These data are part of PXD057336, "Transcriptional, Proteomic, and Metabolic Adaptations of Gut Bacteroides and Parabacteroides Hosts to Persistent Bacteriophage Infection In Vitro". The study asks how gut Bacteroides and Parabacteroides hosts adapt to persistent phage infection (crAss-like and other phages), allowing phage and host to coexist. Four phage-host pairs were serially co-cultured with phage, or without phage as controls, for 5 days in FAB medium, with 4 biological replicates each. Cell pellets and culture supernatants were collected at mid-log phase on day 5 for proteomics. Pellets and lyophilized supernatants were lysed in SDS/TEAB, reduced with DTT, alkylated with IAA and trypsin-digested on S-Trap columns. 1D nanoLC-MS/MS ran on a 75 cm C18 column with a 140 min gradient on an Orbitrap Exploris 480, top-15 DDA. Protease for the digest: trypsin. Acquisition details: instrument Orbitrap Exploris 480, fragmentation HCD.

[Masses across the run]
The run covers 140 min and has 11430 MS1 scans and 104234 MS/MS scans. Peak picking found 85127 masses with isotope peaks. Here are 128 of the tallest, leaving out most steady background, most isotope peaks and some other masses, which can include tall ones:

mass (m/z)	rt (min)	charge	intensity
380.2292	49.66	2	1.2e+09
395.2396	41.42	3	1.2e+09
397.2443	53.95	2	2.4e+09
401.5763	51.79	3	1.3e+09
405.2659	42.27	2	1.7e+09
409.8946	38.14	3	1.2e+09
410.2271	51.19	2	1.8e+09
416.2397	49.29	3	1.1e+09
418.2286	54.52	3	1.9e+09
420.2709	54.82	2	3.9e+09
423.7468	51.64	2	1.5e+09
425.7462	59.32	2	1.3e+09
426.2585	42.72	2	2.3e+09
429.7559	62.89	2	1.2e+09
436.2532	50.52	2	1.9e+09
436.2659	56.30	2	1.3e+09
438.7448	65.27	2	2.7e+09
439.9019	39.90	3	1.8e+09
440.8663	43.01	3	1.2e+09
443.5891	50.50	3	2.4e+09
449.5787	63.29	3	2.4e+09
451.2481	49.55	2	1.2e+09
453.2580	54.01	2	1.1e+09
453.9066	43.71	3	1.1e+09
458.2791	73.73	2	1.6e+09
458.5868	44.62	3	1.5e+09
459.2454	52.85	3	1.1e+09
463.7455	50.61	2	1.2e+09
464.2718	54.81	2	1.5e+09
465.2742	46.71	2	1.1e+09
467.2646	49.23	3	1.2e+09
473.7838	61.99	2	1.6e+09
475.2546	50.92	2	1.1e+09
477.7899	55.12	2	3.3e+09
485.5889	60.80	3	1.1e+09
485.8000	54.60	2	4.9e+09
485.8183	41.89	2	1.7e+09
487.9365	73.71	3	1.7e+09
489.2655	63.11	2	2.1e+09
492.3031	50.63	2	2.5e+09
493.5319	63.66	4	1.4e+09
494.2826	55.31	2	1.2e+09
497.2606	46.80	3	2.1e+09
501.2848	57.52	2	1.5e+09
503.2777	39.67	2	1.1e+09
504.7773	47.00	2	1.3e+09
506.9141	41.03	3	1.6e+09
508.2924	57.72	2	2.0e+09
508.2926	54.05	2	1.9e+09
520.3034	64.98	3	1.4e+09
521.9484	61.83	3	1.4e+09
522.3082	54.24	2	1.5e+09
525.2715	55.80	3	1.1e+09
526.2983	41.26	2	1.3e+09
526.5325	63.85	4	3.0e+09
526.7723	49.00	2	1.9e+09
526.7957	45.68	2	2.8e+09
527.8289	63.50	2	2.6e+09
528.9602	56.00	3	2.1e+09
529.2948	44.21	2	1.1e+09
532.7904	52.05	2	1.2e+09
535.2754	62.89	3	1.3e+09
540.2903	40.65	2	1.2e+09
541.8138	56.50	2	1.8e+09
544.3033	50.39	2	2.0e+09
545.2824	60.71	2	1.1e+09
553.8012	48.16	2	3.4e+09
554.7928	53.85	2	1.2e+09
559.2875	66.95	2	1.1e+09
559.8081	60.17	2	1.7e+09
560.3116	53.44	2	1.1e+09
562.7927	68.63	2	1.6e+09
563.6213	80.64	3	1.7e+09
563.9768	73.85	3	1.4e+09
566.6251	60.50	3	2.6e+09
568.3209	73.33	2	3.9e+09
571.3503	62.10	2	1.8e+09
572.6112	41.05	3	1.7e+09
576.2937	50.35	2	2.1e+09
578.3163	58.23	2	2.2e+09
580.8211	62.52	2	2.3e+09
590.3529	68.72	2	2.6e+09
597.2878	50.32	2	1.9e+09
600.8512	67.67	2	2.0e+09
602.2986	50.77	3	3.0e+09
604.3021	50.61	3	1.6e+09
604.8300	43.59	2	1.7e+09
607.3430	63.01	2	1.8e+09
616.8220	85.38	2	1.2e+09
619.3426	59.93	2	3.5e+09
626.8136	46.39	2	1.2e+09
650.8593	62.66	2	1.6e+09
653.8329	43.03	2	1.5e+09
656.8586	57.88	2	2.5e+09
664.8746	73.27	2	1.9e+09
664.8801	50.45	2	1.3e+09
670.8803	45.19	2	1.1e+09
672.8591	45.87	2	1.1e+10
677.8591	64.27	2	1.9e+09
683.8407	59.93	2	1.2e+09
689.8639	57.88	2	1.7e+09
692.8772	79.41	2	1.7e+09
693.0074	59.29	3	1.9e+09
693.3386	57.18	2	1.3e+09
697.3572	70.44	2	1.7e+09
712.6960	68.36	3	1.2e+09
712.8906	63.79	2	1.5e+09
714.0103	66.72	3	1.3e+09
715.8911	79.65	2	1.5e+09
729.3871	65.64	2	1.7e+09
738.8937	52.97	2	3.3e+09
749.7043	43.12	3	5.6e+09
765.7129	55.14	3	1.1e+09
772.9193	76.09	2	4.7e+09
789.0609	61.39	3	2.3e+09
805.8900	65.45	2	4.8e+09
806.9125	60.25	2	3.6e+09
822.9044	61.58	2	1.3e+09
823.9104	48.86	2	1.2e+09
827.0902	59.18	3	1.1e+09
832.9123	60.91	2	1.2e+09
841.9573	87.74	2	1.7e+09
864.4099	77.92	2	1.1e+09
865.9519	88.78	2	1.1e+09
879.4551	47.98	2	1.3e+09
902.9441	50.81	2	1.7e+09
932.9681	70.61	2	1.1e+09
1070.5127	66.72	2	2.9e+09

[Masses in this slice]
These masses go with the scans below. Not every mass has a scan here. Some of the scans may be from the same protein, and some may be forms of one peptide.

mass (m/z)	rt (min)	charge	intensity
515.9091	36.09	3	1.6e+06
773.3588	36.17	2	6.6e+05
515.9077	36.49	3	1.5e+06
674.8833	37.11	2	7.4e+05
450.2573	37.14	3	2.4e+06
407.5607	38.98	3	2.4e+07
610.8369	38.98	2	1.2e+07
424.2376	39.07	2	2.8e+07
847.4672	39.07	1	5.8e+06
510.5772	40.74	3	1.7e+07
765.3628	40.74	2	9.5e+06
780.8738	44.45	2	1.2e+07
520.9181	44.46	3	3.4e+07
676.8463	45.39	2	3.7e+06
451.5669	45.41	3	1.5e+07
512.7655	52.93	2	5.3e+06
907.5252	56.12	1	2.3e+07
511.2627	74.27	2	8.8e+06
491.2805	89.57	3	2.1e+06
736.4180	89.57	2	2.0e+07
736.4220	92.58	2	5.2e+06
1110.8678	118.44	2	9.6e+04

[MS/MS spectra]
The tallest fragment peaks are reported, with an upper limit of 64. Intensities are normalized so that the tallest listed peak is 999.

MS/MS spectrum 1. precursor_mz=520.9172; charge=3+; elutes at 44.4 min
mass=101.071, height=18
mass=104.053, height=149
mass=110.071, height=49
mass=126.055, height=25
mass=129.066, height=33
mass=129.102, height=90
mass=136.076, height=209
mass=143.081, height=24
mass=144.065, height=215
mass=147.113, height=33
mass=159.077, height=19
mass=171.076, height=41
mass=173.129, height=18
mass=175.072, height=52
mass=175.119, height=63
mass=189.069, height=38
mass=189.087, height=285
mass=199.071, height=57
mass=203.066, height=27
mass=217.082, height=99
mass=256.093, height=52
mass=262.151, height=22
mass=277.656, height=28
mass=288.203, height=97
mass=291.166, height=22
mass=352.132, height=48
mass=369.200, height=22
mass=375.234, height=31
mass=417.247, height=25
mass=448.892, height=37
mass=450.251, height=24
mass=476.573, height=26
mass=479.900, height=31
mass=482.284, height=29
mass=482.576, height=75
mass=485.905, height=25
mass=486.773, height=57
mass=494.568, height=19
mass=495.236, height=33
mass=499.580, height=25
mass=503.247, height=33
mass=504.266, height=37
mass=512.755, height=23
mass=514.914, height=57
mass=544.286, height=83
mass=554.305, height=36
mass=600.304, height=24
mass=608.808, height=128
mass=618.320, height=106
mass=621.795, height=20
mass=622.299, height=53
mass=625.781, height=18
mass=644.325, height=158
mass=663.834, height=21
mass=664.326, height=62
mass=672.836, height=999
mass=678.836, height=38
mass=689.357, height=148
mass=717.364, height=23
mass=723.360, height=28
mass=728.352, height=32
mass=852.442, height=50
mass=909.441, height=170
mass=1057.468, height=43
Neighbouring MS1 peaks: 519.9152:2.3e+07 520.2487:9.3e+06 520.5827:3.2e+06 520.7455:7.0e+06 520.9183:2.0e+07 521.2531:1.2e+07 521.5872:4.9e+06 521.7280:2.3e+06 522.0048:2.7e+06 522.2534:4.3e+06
Peptide call: DTGAEDRVYHELR (99%)
Source protein: ATP synthase subunit delta (atpH, A0A4Q5HBQ8, Bacteroides intestinalis)
Annotation:
672.84 → y11++
189.09 → a2
136.08 → imm. Y
644.33 → y10++
608.81 → y9++
217.08 → b2
288.20 → y2
544.29 → y8++
482.58 → y12+++
175.12 → y1
664.33 → y11-NH3++
199.07 → b2-H2O
514.91 → p-H2O+++
486.77 → y7++
256.09 → b3-H2O
110.07 → imm. H
448.89 → y11+++
554.31 → y4
129.07 → internal GA
277.66 → y4++
723.36 → y12++
417.25 → y3
717.36 → y5
663.83 → y11-H2O++
159.08 → internal TG
101.07 → internal GA-CO

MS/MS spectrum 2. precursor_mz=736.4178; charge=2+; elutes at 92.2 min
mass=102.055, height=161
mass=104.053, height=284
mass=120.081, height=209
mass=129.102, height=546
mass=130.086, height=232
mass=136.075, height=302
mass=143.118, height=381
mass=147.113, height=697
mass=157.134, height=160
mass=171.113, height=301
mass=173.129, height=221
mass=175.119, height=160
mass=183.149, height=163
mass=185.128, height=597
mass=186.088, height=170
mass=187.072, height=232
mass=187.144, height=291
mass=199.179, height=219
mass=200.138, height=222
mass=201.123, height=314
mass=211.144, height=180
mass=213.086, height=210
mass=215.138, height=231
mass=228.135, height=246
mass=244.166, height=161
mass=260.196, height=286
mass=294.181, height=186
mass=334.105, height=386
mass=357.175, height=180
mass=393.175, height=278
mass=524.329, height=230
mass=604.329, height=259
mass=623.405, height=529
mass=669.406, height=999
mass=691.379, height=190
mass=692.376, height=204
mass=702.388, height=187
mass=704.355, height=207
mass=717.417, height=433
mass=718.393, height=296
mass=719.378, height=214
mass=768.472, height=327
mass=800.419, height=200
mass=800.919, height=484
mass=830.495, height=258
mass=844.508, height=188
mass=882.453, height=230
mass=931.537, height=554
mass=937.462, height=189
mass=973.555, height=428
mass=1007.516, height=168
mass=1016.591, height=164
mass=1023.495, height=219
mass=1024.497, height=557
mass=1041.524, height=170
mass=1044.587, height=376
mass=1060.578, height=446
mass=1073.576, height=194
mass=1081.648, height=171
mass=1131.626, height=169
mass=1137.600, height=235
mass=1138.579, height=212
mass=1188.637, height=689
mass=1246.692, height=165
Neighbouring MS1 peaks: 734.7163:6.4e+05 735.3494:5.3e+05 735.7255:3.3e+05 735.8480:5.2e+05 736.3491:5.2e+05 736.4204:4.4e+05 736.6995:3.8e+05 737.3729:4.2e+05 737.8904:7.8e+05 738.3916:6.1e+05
Peptide call: IAVGAEYVPNLLGR (99%)
Source protein: Outer membrane protein (DWZ95_20570, A0A415A8E5, Bacteroides intestinalis)
Annotation:
669.41 → y6
1188.64 → y11
185.13 → b2
931.54 → y8
1060.58 → y9
768.47 → y7
136.08 → imm. Y
228.14 → internal AVG
704.36 → b7
357.18 → internal VGAE
102.06 → imm. E
157.13 → a2
175.12 → y1

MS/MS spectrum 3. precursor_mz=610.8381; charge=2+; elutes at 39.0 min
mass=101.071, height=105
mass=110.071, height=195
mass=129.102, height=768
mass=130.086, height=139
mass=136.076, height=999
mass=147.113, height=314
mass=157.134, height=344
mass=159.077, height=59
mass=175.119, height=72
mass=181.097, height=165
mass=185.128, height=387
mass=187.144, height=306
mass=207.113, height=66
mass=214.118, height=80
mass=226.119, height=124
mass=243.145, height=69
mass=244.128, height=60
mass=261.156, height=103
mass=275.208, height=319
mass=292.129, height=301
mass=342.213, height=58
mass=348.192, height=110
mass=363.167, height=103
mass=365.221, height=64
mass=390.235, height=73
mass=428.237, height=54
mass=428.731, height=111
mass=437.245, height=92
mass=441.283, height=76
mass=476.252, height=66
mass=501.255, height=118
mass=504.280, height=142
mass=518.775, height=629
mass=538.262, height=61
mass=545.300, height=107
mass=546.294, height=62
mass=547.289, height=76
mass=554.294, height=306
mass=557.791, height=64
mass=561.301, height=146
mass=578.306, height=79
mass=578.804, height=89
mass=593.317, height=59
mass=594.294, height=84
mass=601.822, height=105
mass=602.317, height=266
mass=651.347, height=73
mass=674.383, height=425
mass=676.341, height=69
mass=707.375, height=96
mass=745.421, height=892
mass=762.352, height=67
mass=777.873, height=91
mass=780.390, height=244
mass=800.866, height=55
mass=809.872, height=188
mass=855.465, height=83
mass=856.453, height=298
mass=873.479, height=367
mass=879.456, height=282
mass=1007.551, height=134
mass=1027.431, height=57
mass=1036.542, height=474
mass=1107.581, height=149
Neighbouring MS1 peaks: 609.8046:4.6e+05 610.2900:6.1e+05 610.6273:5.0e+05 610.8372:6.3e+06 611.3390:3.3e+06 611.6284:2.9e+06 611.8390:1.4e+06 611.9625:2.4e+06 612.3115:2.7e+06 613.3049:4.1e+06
Peptide call: VNKVELNYNK (99%)
Source protein: Uncharacterized protein (BILFYP9_02513, A0A6N2VFN2, Bacteroides intestinalis)
Annotation:
136.08 → imm. Y
129.10 → y1-H2O
147.11 → y1
879.46 → y7
602.32 → p-NH3++
780.39 → y6
561.30 → y9++
504.28 → y8++
130.09 → y1-NH3
1007.55 → y8
261.16 → y2
214.12 → b2
441.28 → b4
651.35 → y5
243.15 → y2-H2O
538.26 → y4
244.13 → y2-NH3
342.21 → b3

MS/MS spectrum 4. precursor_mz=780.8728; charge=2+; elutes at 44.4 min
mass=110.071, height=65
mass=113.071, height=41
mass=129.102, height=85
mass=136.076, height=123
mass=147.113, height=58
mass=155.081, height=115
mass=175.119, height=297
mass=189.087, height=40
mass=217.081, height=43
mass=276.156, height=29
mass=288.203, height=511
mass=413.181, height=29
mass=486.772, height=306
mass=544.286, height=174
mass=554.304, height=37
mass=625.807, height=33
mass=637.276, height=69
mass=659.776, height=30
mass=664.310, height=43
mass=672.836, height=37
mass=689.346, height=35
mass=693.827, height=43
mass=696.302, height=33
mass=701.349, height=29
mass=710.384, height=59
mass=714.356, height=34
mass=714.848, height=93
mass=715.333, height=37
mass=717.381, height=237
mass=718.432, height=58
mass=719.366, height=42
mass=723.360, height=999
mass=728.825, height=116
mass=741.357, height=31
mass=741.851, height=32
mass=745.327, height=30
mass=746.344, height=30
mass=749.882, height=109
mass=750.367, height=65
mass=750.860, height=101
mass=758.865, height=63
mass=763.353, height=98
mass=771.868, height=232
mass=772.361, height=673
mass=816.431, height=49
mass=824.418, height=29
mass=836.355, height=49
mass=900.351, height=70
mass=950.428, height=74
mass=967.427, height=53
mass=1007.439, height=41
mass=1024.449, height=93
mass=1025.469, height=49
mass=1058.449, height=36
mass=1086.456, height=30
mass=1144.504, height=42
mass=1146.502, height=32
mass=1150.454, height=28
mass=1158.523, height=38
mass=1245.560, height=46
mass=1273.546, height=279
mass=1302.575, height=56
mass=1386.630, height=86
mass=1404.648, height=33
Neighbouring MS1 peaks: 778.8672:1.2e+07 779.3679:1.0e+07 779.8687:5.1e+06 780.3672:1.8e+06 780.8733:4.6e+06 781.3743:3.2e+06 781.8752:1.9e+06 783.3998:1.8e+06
The same neutral mass as scan 1, at another charge and at about the same time. The peaks in common include that scan's b2, y1, y2, y4, y7++, y8++, y11++ and y12++.
Peptide call: DTGAEDRVYHELR (99%)
Source protein: ATP synthase subunit delta (atpH, A0A4Q5HBQ8, Bacteroides intestinalis)
Annotation:
723.36 → y12++
772.36 → p-NH3++
288.20 → y2
486.77 → y7++
175.12 → y1
1273.55 → b11
771.87 → p-H2O++
544.29 → y8++
136.08 → imm. Y
714.85 → y12-NH3++
1386.63 → b12
637.28 → b11++
110.07 → imm. H
816.43 → y6
217.08 → b2
1144.50 → b10
1007.44 → b9
189.09 → a2
554.30 → y4
672.84 → y11++
714.36 → y12-H2O++

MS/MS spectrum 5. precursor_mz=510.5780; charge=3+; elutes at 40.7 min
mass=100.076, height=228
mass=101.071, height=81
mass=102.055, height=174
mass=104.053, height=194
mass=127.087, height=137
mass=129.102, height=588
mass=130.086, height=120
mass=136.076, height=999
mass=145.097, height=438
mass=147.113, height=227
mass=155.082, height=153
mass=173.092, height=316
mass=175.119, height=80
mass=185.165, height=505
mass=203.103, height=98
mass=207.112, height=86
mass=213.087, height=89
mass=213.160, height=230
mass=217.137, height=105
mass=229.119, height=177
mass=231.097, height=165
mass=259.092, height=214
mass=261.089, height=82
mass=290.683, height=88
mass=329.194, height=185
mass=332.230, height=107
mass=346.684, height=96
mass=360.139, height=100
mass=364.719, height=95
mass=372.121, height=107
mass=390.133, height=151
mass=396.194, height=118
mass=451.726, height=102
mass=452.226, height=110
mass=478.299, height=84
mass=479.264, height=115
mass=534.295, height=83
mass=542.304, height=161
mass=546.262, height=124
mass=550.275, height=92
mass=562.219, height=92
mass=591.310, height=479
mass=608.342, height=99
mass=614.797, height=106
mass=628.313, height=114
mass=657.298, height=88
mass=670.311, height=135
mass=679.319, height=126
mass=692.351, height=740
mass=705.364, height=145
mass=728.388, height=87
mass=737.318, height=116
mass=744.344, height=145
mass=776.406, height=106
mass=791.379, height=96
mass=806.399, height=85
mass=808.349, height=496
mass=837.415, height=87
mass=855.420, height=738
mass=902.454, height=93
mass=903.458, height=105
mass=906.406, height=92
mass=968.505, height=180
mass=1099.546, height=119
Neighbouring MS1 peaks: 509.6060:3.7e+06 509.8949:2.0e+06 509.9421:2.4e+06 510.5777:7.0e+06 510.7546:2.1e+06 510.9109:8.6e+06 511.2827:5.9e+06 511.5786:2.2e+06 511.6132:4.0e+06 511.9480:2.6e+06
Peptide call: ATEEMIYTGSDGKK (99%)
Source protein: Uncharacterized protein (BILFYP9_02513, A0A6N2VFN2, Bacteroides intestinalis)
Annotation:
136.08 → imm. Y
692.35 → y7
855.42 → y8
129.10 → y1-H2O
591.31 → y6
145.10 → a2
173.09 → b2
147.11 → y1
259.09 → internal EE
104.05 → imm. M
968.51 → y9
102.06 → imm. E
231.10 → internal TE
155.08 → b2-H2O
390.13 → internal EEM
670.31 → y12-H2O++
679.32 → y12++
130.09 → y1-NH3
1099.55 → y10
332.23 → y3
372.12 → internal EEM-H2O
614.80 → y11++
360.14 → internal TEE
203.10 → internal TE-CO
346.68 → y7++
562.22 → b5
550.28 → y10++
213.09 → internal TE-H2O
657.30 → b6-H2O
837.42 → y8-H2O
261.09 → internal EM
Further peaks fit a co-eluting peptide: KKVDEGVAYNVPGR (3+, m/z 511.28): y1 175.12, y3 329.19, y5 542.30, y6 705.36, y7 776.41

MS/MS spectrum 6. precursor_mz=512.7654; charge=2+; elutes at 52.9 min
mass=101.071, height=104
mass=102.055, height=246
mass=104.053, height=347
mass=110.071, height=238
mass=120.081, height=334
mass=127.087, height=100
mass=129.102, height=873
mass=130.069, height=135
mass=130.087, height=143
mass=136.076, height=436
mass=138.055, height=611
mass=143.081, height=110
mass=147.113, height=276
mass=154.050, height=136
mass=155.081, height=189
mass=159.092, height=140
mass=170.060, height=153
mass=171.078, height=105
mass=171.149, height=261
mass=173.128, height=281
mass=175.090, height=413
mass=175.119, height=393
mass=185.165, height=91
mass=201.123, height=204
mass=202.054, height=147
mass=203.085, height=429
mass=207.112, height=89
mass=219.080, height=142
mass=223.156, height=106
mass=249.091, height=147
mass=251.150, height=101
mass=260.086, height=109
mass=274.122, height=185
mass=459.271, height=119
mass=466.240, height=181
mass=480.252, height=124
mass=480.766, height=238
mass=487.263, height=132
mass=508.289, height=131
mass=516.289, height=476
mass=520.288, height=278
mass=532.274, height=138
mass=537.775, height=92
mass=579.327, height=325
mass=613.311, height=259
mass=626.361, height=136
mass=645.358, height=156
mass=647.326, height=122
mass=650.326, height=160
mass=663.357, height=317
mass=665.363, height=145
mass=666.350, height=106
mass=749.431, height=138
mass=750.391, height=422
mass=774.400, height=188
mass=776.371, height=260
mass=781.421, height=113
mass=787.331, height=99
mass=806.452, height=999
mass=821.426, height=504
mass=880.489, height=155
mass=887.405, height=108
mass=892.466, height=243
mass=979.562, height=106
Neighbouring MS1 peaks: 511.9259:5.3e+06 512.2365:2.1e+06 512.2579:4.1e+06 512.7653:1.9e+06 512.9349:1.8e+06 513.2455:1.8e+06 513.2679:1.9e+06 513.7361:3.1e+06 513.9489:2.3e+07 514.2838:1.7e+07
Peptide call: AM(+15.99)GGIAYGLR (99%)
Source protein: Outer membrane protein (DWZ95_20570, A0A415A8E5, Bacteroides intestinalis)
Annotation:
806.45 → y8
136.08 → imm. Y
175.12 → y1
104.05 → imm. M
579.33 → y5
480.77 → p-CH4SO++
155.08 → b2-CH4SO
219.08 → b2
749.43 → y7
508.29 → y4
Further peaks fit a co-eluting peptide: MAASFGGGIGR (2+, m/z 512.26): b2 203.09, b3 274.12, y5 459.27, y6 516.29, y7 663.36, y8 750.39, y9 821.43, y10 892.47

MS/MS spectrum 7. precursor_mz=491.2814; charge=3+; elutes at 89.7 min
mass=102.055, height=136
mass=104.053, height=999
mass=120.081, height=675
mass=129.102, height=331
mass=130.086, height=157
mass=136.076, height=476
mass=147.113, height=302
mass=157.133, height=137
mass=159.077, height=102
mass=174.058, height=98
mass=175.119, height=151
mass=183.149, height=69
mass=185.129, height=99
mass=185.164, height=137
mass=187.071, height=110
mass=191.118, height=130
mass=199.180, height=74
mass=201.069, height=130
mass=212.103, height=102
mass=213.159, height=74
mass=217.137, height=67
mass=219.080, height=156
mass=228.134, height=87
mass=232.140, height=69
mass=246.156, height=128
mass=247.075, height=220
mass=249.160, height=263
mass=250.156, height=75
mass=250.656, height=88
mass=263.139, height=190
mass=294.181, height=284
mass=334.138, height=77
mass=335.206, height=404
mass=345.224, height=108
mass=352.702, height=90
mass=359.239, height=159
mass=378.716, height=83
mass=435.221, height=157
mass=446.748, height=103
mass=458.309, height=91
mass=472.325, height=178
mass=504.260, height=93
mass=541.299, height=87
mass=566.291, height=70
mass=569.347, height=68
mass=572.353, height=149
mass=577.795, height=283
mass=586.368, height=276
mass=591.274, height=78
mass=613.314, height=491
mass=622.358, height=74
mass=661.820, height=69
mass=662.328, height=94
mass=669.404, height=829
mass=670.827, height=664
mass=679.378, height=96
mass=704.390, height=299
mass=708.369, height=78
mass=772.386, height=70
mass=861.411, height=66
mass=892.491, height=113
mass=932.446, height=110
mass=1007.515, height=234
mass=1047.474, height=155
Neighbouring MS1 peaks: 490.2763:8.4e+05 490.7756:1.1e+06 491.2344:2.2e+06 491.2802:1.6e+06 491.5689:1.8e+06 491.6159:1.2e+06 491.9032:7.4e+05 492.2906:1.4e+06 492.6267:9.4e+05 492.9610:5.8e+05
The same neutral mass as scan 2, in a different charge state, but 3 min earlier. Recurring here: that scan's b2, y1 and y6.
Peptide call: IAVGAEYVPNLLGR (99%)
Source protein: Outer membrane protein (DWZ95_20570, A0A415A8E5, Bacteroides intestinalis)
Annotation:
669.40 → y6
136.08 → imm. Y
335.21 → y6++
175.12 → y1
572.35 → y5
157.13 → a2
102.06 → imm. E
345.22 → y3
185.13 → b2
458.31 → y4
228.13 → internal AVG
541.30 → b6
232.14 → y2

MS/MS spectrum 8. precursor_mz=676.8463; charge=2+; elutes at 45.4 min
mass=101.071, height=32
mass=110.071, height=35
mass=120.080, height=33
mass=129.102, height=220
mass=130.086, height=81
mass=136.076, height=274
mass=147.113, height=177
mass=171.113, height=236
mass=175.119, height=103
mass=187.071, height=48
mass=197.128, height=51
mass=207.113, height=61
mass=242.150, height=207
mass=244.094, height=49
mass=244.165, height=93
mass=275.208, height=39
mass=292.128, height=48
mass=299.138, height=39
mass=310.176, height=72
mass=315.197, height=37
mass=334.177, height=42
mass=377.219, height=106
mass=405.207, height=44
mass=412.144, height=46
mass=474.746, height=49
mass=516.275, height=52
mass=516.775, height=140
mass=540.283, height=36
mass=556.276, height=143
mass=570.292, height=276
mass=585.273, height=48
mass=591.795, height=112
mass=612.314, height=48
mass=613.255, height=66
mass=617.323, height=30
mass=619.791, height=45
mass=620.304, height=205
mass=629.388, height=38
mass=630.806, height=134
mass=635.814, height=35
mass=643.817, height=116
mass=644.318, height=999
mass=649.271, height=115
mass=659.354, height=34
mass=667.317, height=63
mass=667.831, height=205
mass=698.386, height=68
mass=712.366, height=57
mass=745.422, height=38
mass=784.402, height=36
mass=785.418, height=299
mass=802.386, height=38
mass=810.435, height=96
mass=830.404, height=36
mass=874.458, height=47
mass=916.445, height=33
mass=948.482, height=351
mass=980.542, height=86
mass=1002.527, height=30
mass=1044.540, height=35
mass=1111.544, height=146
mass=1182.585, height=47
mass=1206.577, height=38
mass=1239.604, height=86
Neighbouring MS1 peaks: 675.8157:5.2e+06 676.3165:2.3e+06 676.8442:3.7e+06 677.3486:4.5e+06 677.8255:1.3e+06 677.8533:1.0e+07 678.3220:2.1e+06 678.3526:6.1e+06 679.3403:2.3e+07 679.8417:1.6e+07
Peptide call: LGAYYSKPYYK (99%)
Source protein: Outer membrane protein (DWZ95_20570, A0A415A8E5, Bacteroides intestinalis)
Annotation:
948.48 → y7
785.42 → y6
570.29 → y4
136.08 → imm. Y
171.11 → b2
129.10 → y1-H2O
242.15 → b3
620.30 → y10++
147.11 → y1
1111.54 → y8
556.28 → y8++
591.80 → y9++
1239.60 → y10
130.09 → y1-NH3
310.18 → y2
698.39 → y5
474.75 → y7++
292.13 → internal GAY
1182.59 → y9
1206.58 → b10

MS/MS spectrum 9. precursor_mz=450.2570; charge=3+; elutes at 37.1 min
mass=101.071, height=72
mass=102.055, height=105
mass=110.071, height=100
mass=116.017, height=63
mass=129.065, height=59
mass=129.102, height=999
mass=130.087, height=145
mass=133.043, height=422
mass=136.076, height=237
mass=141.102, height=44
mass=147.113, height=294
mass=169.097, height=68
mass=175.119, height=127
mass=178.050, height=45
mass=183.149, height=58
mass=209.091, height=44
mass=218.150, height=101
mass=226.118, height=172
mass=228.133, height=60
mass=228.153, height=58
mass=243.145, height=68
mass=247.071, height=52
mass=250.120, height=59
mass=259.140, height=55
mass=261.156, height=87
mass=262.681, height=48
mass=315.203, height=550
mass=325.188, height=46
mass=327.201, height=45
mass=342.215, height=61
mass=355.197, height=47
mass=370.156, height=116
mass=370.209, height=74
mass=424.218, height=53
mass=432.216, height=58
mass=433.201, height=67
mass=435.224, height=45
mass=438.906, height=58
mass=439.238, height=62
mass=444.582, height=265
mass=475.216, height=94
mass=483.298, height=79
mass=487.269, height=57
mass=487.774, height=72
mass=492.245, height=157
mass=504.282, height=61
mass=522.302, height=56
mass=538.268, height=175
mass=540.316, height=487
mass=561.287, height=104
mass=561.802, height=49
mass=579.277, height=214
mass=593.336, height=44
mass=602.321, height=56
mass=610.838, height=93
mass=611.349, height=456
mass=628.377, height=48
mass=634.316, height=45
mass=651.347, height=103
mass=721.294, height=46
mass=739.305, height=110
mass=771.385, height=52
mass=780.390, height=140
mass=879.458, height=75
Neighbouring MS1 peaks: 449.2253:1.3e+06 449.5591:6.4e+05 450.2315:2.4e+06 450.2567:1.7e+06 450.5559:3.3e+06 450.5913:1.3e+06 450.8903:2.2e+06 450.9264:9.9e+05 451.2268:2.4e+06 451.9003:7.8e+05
Relative to scan 3, this peptide measures about 128.09 Da heavier. Recurring here: that scan's y1, y2, y4, y5, y6, y7 and y8++. Moved by the same mass: that scan's b2 to 342.22 (b3 here).
Peptide call: KVNKVELNYNK (98%)
Source protein: Uncharacterized protein (BILFYP9_02513, A0A6N2VFN2, Bacteroides intestinalis)
Annotation:
129.10 → y1-H2O
147.11 → y1
444.58 → p-NH3+++
136.08 → imm. Y
538.27 → y4
130.09 → y1-NH3
780.39 → y6
102.06 → imm. E
651.35 → y5
610.84 → y10++
261.16 → y2
879.46 → y7
243.15 → y2-H2O
342.22 → b3
504.28 → y8++
602.32 → y10-NH3++
424.22 → y3
325.19 → b3-NH3
634.32 → y5-NH3

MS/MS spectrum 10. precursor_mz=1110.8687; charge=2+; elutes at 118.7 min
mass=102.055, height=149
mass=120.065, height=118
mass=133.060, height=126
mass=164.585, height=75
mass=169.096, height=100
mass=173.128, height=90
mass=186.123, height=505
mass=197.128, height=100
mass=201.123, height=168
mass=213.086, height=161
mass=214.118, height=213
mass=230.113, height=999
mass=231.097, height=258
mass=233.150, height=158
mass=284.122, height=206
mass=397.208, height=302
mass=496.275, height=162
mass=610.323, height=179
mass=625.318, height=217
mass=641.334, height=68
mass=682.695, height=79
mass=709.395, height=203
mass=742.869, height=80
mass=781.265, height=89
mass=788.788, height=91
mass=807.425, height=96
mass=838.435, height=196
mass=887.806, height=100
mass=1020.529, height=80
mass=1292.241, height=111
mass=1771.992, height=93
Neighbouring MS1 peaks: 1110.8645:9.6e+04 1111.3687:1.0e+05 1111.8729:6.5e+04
Peptide call: unidentified

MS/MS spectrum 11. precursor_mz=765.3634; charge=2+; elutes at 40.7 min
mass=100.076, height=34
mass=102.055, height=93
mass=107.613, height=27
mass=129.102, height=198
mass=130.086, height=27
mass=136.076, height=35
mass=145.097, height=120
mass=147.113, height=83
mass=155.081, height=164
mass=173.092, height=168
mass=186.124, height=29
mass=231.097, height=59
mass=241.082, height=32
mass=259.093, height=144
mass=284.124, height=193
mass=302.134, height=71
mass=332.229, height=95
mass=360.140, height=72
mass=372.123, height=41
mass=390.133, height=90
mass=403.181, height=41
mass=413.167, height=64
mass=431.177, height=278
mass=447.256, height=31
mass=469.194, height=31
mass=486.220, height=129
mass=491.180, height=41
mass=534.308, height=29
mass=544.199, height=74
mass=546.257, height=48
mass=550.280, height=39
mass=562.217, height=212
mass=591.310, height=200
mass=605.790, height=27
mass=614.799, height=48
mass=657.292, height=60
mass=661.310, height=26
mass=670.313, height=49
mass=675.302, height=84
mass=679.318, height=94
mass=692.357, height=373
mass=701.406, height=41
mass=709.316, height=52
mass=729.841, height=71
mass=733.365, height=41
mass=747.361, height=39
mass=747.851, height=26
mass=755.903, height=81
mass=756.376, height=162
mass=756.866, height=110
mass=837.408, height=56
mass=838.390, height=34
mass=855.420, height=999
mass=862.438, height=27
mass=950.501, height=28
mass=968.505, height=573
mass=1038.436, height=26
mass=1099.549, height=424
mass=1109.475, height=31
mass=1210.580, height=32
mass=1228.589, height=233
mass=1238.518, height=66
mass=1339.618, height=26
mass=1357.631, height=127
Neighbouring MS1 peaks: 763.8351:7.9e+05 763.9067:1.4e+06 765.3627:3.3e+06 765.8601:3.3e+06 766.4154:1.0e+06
The same neutral mass as scan 5, at another charge and at about the same time. The peaks in common include scan 5's y6, y7, y8, y9, y10, y10++, y11++ and y12++.
Peptide call: ATEEMIYTGSDGKK (99%)
Source protein: Uncharacterized protein (BILFYP9_02513, A0A6N2VFN2, Bacteroides intestinalis)
Annotation:
855.42 → y8
968.51 → y9
1099.55 → y10
692.36 → y7
431.18 → b4
1228.59 → y11
562.22 → b5
591.31 → y6
129.10 → y1-H2O
284.12 → b3-H2O
173.09 → b2
155.08 → b2-H2O
259.09 → internal EE
1357.63 → y12
145.10 → a2
332.23 → y3
679.32 → y12++
102.06 → imm. E
390.13 → internal EEM
675.30 → b6
147.11 → y1
360.14 → internal TEE
729.84 → y13++
302.13 → b3
413.17 → b4-H2O
657.29 → b6-H2O
231.10 → internal TE
837.41 → y8-H2O
670.31 → y12-H2O++
614.80 → y11++
403.18 → a4
372.12 → internal EEM-H2O
491.18 → internal TEEM
550.28 → y10++
136.08 → imm. Y
838.39 → y8-NH3
241.08 → internal EE-H2O
1210.58 → y11-H2O
447.26 → y4
186.12 → internal GK
950.50 → y9-H2O
130.09 → y1-NH3
605.79 → y11-H2O++
1339.62 → y12-H2O

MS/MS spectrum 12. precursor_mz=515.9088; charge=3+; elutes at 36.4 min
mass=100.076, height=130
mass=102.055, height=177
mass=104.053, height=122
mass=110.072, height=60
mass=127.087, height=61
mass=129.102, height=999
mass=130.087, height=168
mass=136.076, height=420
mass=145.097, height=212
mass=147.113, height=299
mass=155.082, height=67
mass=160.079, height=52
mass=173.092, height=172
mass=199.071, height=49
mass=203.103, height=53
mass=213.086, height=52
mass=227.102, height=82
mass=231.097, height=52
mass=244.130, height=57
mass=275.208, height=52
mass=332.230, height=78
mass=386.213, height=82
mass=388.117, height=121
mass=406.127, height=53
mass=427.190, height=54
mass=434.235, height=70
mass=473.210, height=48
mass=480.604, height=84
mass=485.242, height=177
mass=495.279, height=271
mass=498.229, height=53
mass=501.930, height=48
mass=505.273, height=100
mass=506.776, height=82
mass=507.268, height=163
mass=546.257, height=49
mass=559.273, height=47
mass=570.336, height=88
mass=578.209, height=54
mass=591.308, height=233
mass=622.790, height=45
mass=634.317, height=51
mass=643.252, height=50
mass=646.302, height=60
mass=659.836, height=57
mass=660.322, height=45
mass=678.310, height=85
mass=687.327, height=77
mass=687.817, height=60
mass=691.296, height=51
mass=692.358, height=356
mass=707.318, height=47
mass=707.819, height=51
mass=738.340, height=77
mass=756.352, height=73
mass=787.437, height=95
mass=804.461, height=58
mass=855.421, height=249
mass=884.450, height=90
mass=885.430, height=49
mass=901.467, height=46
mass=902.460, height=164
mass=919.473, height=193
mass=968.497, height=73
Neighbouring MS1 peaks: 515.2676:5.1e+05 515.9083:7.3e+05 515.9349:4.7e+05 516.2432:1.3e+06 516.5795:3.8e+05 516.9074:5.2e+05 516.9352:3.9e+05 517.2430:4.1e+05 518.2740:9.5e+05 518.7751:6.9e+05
Against scan 11, the neutral mass is about 15.99 Da heavier. Shared peaks include that scan's b2, y1, y3, y6, y7, y8 and y9. Shifted by that mass, divided by the ion's charge: that scan's b5 to 578.21, b6 to 691.30, y11++ to 622.79.
Peptide call: ATEEM(+15.99)IYTGSDGKK (99%)
Source protein: Uncharacterized protein (BILFYP9_02513, A0A6N2VFN2, Bacteroides intestinalis)
Annotation:
129.10 → y1-H2O
136.08 → imm. Y
692.36 → y7
147.11 → y1
855.42 → y8
591.31 → y6
145.10 → a2
102.06 → imm. E
173.09 → b2
130.09 → y1-NH3
104.05 → imm. M
388.12 → internal EEM(+15.99)-H2O
678.31 → y12-H2O++
332.23 → y3
968.50 → y9
155.08 → b2-H2O
578.21 → b5
406.13 → internal EEM(+15.99)
275.21 → y2
691.30 → b6
622.79 → y11++

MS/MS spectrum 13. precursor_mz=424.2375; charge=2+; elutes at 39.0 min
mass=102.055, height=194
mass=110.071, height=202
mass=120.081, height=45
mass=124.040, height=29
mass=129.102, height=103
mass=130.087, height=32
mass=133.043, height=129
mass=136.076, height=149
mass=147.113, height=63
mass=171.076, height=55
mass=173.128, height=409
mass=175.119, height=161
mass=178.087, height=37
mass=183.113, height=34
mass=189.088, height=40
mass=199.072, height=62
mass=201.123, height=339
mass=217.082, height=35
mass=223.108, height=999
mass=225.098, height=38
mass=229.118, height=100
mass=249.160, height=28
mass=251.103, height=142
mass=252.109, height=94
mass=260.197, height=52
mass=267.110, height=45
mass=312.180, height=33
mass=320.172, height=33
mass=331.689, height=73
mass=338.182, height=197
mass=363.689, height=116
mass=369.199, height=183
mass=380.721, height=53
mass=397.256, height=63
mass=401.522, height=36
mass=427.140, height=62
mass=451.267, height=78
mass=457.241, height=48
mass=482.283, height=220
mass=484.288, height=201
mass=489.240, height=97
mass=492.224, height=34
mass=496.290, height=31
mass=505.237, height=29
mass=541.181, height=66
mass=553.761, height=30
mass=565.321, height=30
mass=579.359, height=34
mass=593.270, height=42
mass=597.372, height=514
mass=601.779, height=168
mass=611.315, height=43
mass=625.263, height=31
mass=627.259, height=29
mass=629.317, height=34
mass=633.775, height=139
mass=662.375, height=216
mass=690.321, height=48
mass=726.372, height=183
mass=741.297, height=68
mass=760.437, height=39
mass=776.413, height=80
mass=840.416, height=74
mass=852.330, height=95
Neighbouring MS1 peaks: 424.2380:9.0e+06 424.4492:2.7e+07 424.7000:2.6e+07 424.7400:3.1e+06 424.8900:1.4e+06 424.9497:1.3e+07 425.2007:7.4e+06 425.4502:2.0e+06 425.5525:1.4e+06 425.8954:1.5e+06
Peptide call: SYLSHIK (99%)
Source protein: Outer membrane protein (DWZ95_20570, A0A415A8E5, Bacteroides intestinalis)
Annotation:
223.11 → a2
597.37 → y5
110.07 → imm. H
484.29 → y4
338.18 → internal LSH
136.08 → imm. Y
251.10 → b2
129.10 → y1-H2O
451.27 → internal LSHI
397.26 → y3
147.11 → y1
380.72 → y6++
260.20 → y2
760.44 → y6
579.36 → y5-H2O
320.17 → internal LSH-H2O
130.09 → y1-NH3
Further peaks fit a co-eluting peptide: VESLC(+57.02)EHNPM(+15.99)LGHR (4+, m/z 424.45): y1 175.12, b2 229.12, y2 312.18, y3 369.20, y4 482.28, y5 629.32, y6 726.37, y7 840.42

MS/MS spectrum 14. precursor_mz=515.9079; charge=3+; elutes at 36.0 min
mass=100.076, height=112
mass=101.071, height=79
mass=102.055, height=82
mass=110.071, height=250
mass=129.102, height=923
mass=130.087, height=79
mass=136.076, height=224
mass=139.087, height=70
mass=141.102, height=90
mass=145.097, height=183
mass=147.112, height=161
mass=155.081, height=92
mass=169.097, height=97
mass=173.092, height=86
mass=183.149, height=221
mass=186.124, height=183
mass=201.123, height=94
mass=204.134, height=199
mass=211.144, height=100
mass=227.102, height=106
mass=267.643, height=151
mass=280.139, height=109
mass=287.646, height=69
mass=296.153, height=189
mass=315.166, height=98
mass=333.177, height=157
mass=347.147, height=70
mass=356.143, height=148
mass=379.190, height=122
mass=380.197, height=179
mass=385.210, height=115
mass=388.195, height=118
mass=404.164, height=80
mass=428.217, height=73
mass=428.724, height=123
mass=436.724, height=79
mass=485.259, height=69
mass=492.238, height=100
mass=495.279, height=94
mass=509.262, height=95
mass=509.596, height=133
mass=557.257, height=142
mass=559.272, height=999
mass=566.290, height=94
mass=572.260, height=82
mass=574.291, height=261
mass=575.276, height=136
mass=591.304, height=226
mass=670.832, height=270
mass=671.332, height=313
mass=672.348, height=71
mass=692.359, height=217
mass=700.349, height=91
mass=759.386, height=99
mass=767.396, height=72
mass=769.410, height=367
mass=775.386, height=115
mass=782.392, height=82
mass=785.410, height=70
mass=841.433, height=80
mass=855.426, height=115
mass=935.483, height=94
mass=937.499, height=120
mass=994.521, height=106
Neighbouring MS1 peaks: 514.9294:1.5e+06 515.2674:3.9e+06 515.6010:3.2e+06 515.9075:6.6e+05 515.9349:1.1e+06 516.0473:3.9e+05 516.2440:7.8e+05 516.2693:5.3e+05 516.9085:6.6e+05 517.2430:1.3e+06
The same precursor as scan 12 and at about the same time. Shared peaks include that scan's b2, y1, y6, y7 and y8.
Peptide call: ATEEM(+15.99)IYTGSDGKK (90%)
Source protein: Uncharacterized protein (BILFYP9_02513, A0A6N2VFN2, Bacteroides intestinalis)
Annotation:
129.10 → y1-H2O
574.29 → y6-NH3
591.30 → y6
136.08 → imm. Y
692.36 → y7
296.15 → y6++
145.10 → a2
147.11 → y1
267.64 → y5++
855.43 → y8
155.08 → b2-H2O
173.09 → b2
102.06 → imm. E
130.09 → y1-NH3
428.22 → y8++
287.65 → y6-NH3++

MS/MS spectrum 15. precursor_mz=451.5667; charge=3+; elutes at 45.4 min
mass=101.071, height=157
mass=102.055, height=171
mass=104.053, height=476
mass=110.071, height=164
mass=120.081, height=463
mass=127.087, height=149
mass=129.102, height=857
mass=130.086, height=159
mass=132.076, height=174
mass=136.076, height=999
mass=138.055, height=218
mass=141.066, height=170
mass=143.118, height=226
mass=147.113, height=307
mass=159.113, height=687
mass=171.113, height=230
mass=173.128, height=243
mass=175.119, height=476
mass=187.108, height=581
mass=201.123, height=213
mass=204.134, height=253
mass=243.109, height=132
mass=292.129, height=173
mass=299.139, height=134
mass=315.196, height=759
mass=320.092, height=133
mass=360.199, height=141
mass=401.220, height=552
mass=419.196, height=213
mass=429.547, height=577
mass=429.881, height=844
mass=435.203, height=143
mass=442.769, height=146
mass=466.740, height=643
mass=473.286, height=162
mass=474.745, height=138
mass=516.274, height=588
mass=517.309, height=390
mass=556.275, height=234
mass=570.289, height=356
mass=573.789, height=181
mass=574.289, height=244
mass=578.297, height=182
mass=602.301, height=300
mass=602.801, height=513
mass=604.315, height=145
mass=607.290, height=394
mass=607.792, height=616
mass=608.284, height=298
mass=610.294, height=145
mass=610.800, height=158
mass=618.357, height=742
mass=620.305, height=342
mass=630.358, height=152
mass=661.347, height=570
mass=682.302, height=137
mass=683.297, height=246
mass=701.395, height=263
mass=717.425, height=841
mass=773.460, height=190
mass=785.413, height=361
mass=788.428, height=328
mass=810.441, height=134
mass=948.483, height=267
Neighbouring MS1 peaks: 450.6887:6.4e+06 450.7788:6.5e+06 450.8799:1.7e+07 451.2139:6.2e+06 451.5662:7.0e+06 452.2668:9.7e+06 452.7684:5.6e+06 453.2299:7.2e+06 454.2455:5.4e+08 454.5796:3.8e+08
The same neutral mass as scan 8, in a different charge state and at about the same time. Shared peaks include that scan's b2, y1, y4, y6, y7, y7++, y8++ and y10++.
Peptide call: LGAYYSKPYYK (99%)
Source protein: Outer membrane protein (DWZ95_20570, A0A415A8E5, Bacteroides intestinalis)
Annotation:
136.08 → imm. Y
129.10 → y1-H2O
785.41 → y6
570.29 → y4
620.31 → y10++
147.11 → y1
948.48 → y7
556.28 → y8++
171.11 → b2
143.12 → a2
130.09 → y1-NH3
474.75 → y7++

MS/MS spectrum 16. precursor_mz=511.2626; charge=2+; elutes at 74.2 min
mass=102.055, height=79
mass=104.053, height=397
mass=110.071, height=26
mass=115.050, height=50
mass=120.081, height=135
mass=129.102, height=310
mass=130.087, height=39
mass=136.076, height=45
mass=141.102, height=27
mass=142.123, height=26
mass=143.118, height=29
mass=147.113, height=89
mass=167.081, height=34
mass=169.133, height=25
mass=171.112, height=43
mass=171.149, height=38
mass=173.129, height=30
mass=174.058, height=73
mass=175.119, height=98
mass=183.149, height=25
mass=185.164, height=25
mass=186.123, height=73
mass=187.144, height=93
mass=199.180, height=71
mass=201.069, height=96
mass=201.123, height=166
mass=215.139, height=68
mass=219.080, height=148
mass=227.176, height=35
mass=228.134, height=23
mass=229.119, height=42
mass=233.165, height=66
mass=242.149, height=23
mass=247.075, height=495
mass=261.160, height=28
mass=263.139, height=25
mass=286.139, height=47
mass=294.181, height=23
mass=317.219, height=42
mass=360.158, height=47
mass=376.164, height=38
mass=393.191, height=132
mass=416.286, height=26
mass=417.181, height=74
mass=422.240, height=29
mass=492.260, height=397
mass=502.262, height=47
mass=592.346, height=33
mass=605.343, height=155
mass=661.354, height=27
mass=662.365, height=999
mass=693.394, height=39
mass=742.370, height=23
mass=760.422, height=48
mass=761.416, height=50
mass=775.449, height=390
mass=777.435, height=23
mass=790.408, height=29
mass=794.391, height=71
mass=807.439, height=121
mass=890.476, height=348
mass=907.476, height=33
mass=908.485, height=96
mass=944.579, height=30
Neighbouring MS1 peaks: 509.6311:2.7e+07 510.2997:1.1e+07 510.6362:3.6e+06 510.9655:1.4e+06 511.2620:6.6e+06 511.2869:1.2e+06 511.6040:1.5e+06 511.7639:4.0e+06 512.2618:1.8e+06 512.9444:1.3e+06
Peptide call: MDIGIVSMR (99%)
Source protein: ATP synthase subunit delta (atpH, A0A4Q5HBQ8, Bacteroides intestinalis)
Annotation:
662.37 → y6
247.08 → b2
104.05 → imm. M
492.26 → y4
775.45 → y7
890.48 → y8
201.12 → internal DI-CO
605.34 → y5
219.08 → a2
393.19 → y3
175.12 → y1
417.18 → b4
502.26 → p-H2O++
360.16 → b3
286.14 → internal DIG
171.11 → internal IG
229.12 → internal DI
376.16 → y3-NH3
143.12 → internal IG-CO

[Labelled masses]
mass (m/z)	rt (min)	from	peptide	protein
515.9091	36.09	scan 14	ATEEM(+15.99)IYTGSDGKK	Uncharacterized protein (A0A6N2VFN2)
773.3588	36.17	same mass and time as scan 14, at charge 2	ATEEM(+15.99)IYTGSDGKK	Uncharacterized protein (A0A6N2VFN2)
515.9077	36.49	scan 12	ATEEM(+15.99)IYTGSDGKK	Uncharacterized protein (A0A6N2VFN2)
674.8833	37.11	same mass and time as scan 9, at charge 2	KVNKVELNYNK	Uncharacterized protein (A0A6N2VFN2)
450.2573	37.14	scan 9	KVNKVELNYNK	Uncharacterized protein (A0A6N2VFN2)
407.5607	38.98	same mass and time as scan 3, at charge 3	VNKVELNYNK	Uncharacterized protein (A0A6N2VFN2)
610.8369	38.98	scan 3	VNKVELNYNK	Uncharacterized protein (A0A6N2VFN2)
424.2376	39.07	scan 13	SYLSHIK	Outer membrane protein (A0A415A8E5)
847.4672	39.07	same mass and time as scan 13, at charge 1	SYLSHIK	Outer membrane protein (A0A415A8E5)
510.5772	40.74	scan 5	ATEEMIYTGSDGKK	Uncharacterized protein (A0A6N2VFN2)
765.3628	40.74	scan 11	ATEEMIYTGSDGKK	Uncharacterized protein (A0A6N2VFN2)
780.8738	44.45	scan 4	DTGAEDRVYHELR	atpH
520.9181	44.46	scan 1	DTGAEDRVYHELR	atpH
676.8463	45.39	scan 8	LGAYYSKPYYK	Outer membrane protein (A0A415A8E5)
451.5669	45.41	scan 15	LGAYYSKPYYK	Outer membrane protein (A0A415A8E5)
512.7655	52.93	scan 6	AM(+15.99)GGIAYGLR	Outer membrane protein (A0A415A8E5)
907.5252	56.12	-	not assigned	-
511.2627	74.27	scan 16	MDIGIVSMR	atpH
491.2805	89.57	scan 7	IAVGAEYVPNLLGR	Outer membrane protein (A0A415A8E5)
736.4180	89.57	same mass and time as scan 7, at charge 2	IAVGAEYVPNLLGR	Outer membrane protein (A0A415A8E5)
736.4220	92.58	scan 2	IAVGAEYVPNLLGR	Outer membrane protein (A0A415A8E5)
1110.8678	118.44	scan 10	not assigned	-

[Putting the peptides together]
- Scans 1, 4 and 16: 2 peptides of ATP synthase subunit delta (atpH, A0A4Q5HBQ8, Bacteroides intestinalis). These scans cover residues 1-9 and 20-32 of its 186 residues.
- Scans 2, 6, 7, 8, 13 and 15: 4 peptides of Outer membrane protein (DWZ95_20570, A0A415A8E5, Bacteroides intestinalis). These scans cover residues 48-57, 319-339 and 342-352 of its 420 residues.
- Scans 3, 5, 9, 11, 12 and 14: 3 peptides of Uncharacterized protein (BILFYP9_02513, A0A6N2VFN2, Bacteroides intestinalis). These scans cover residues 45-69 of its 214 residues.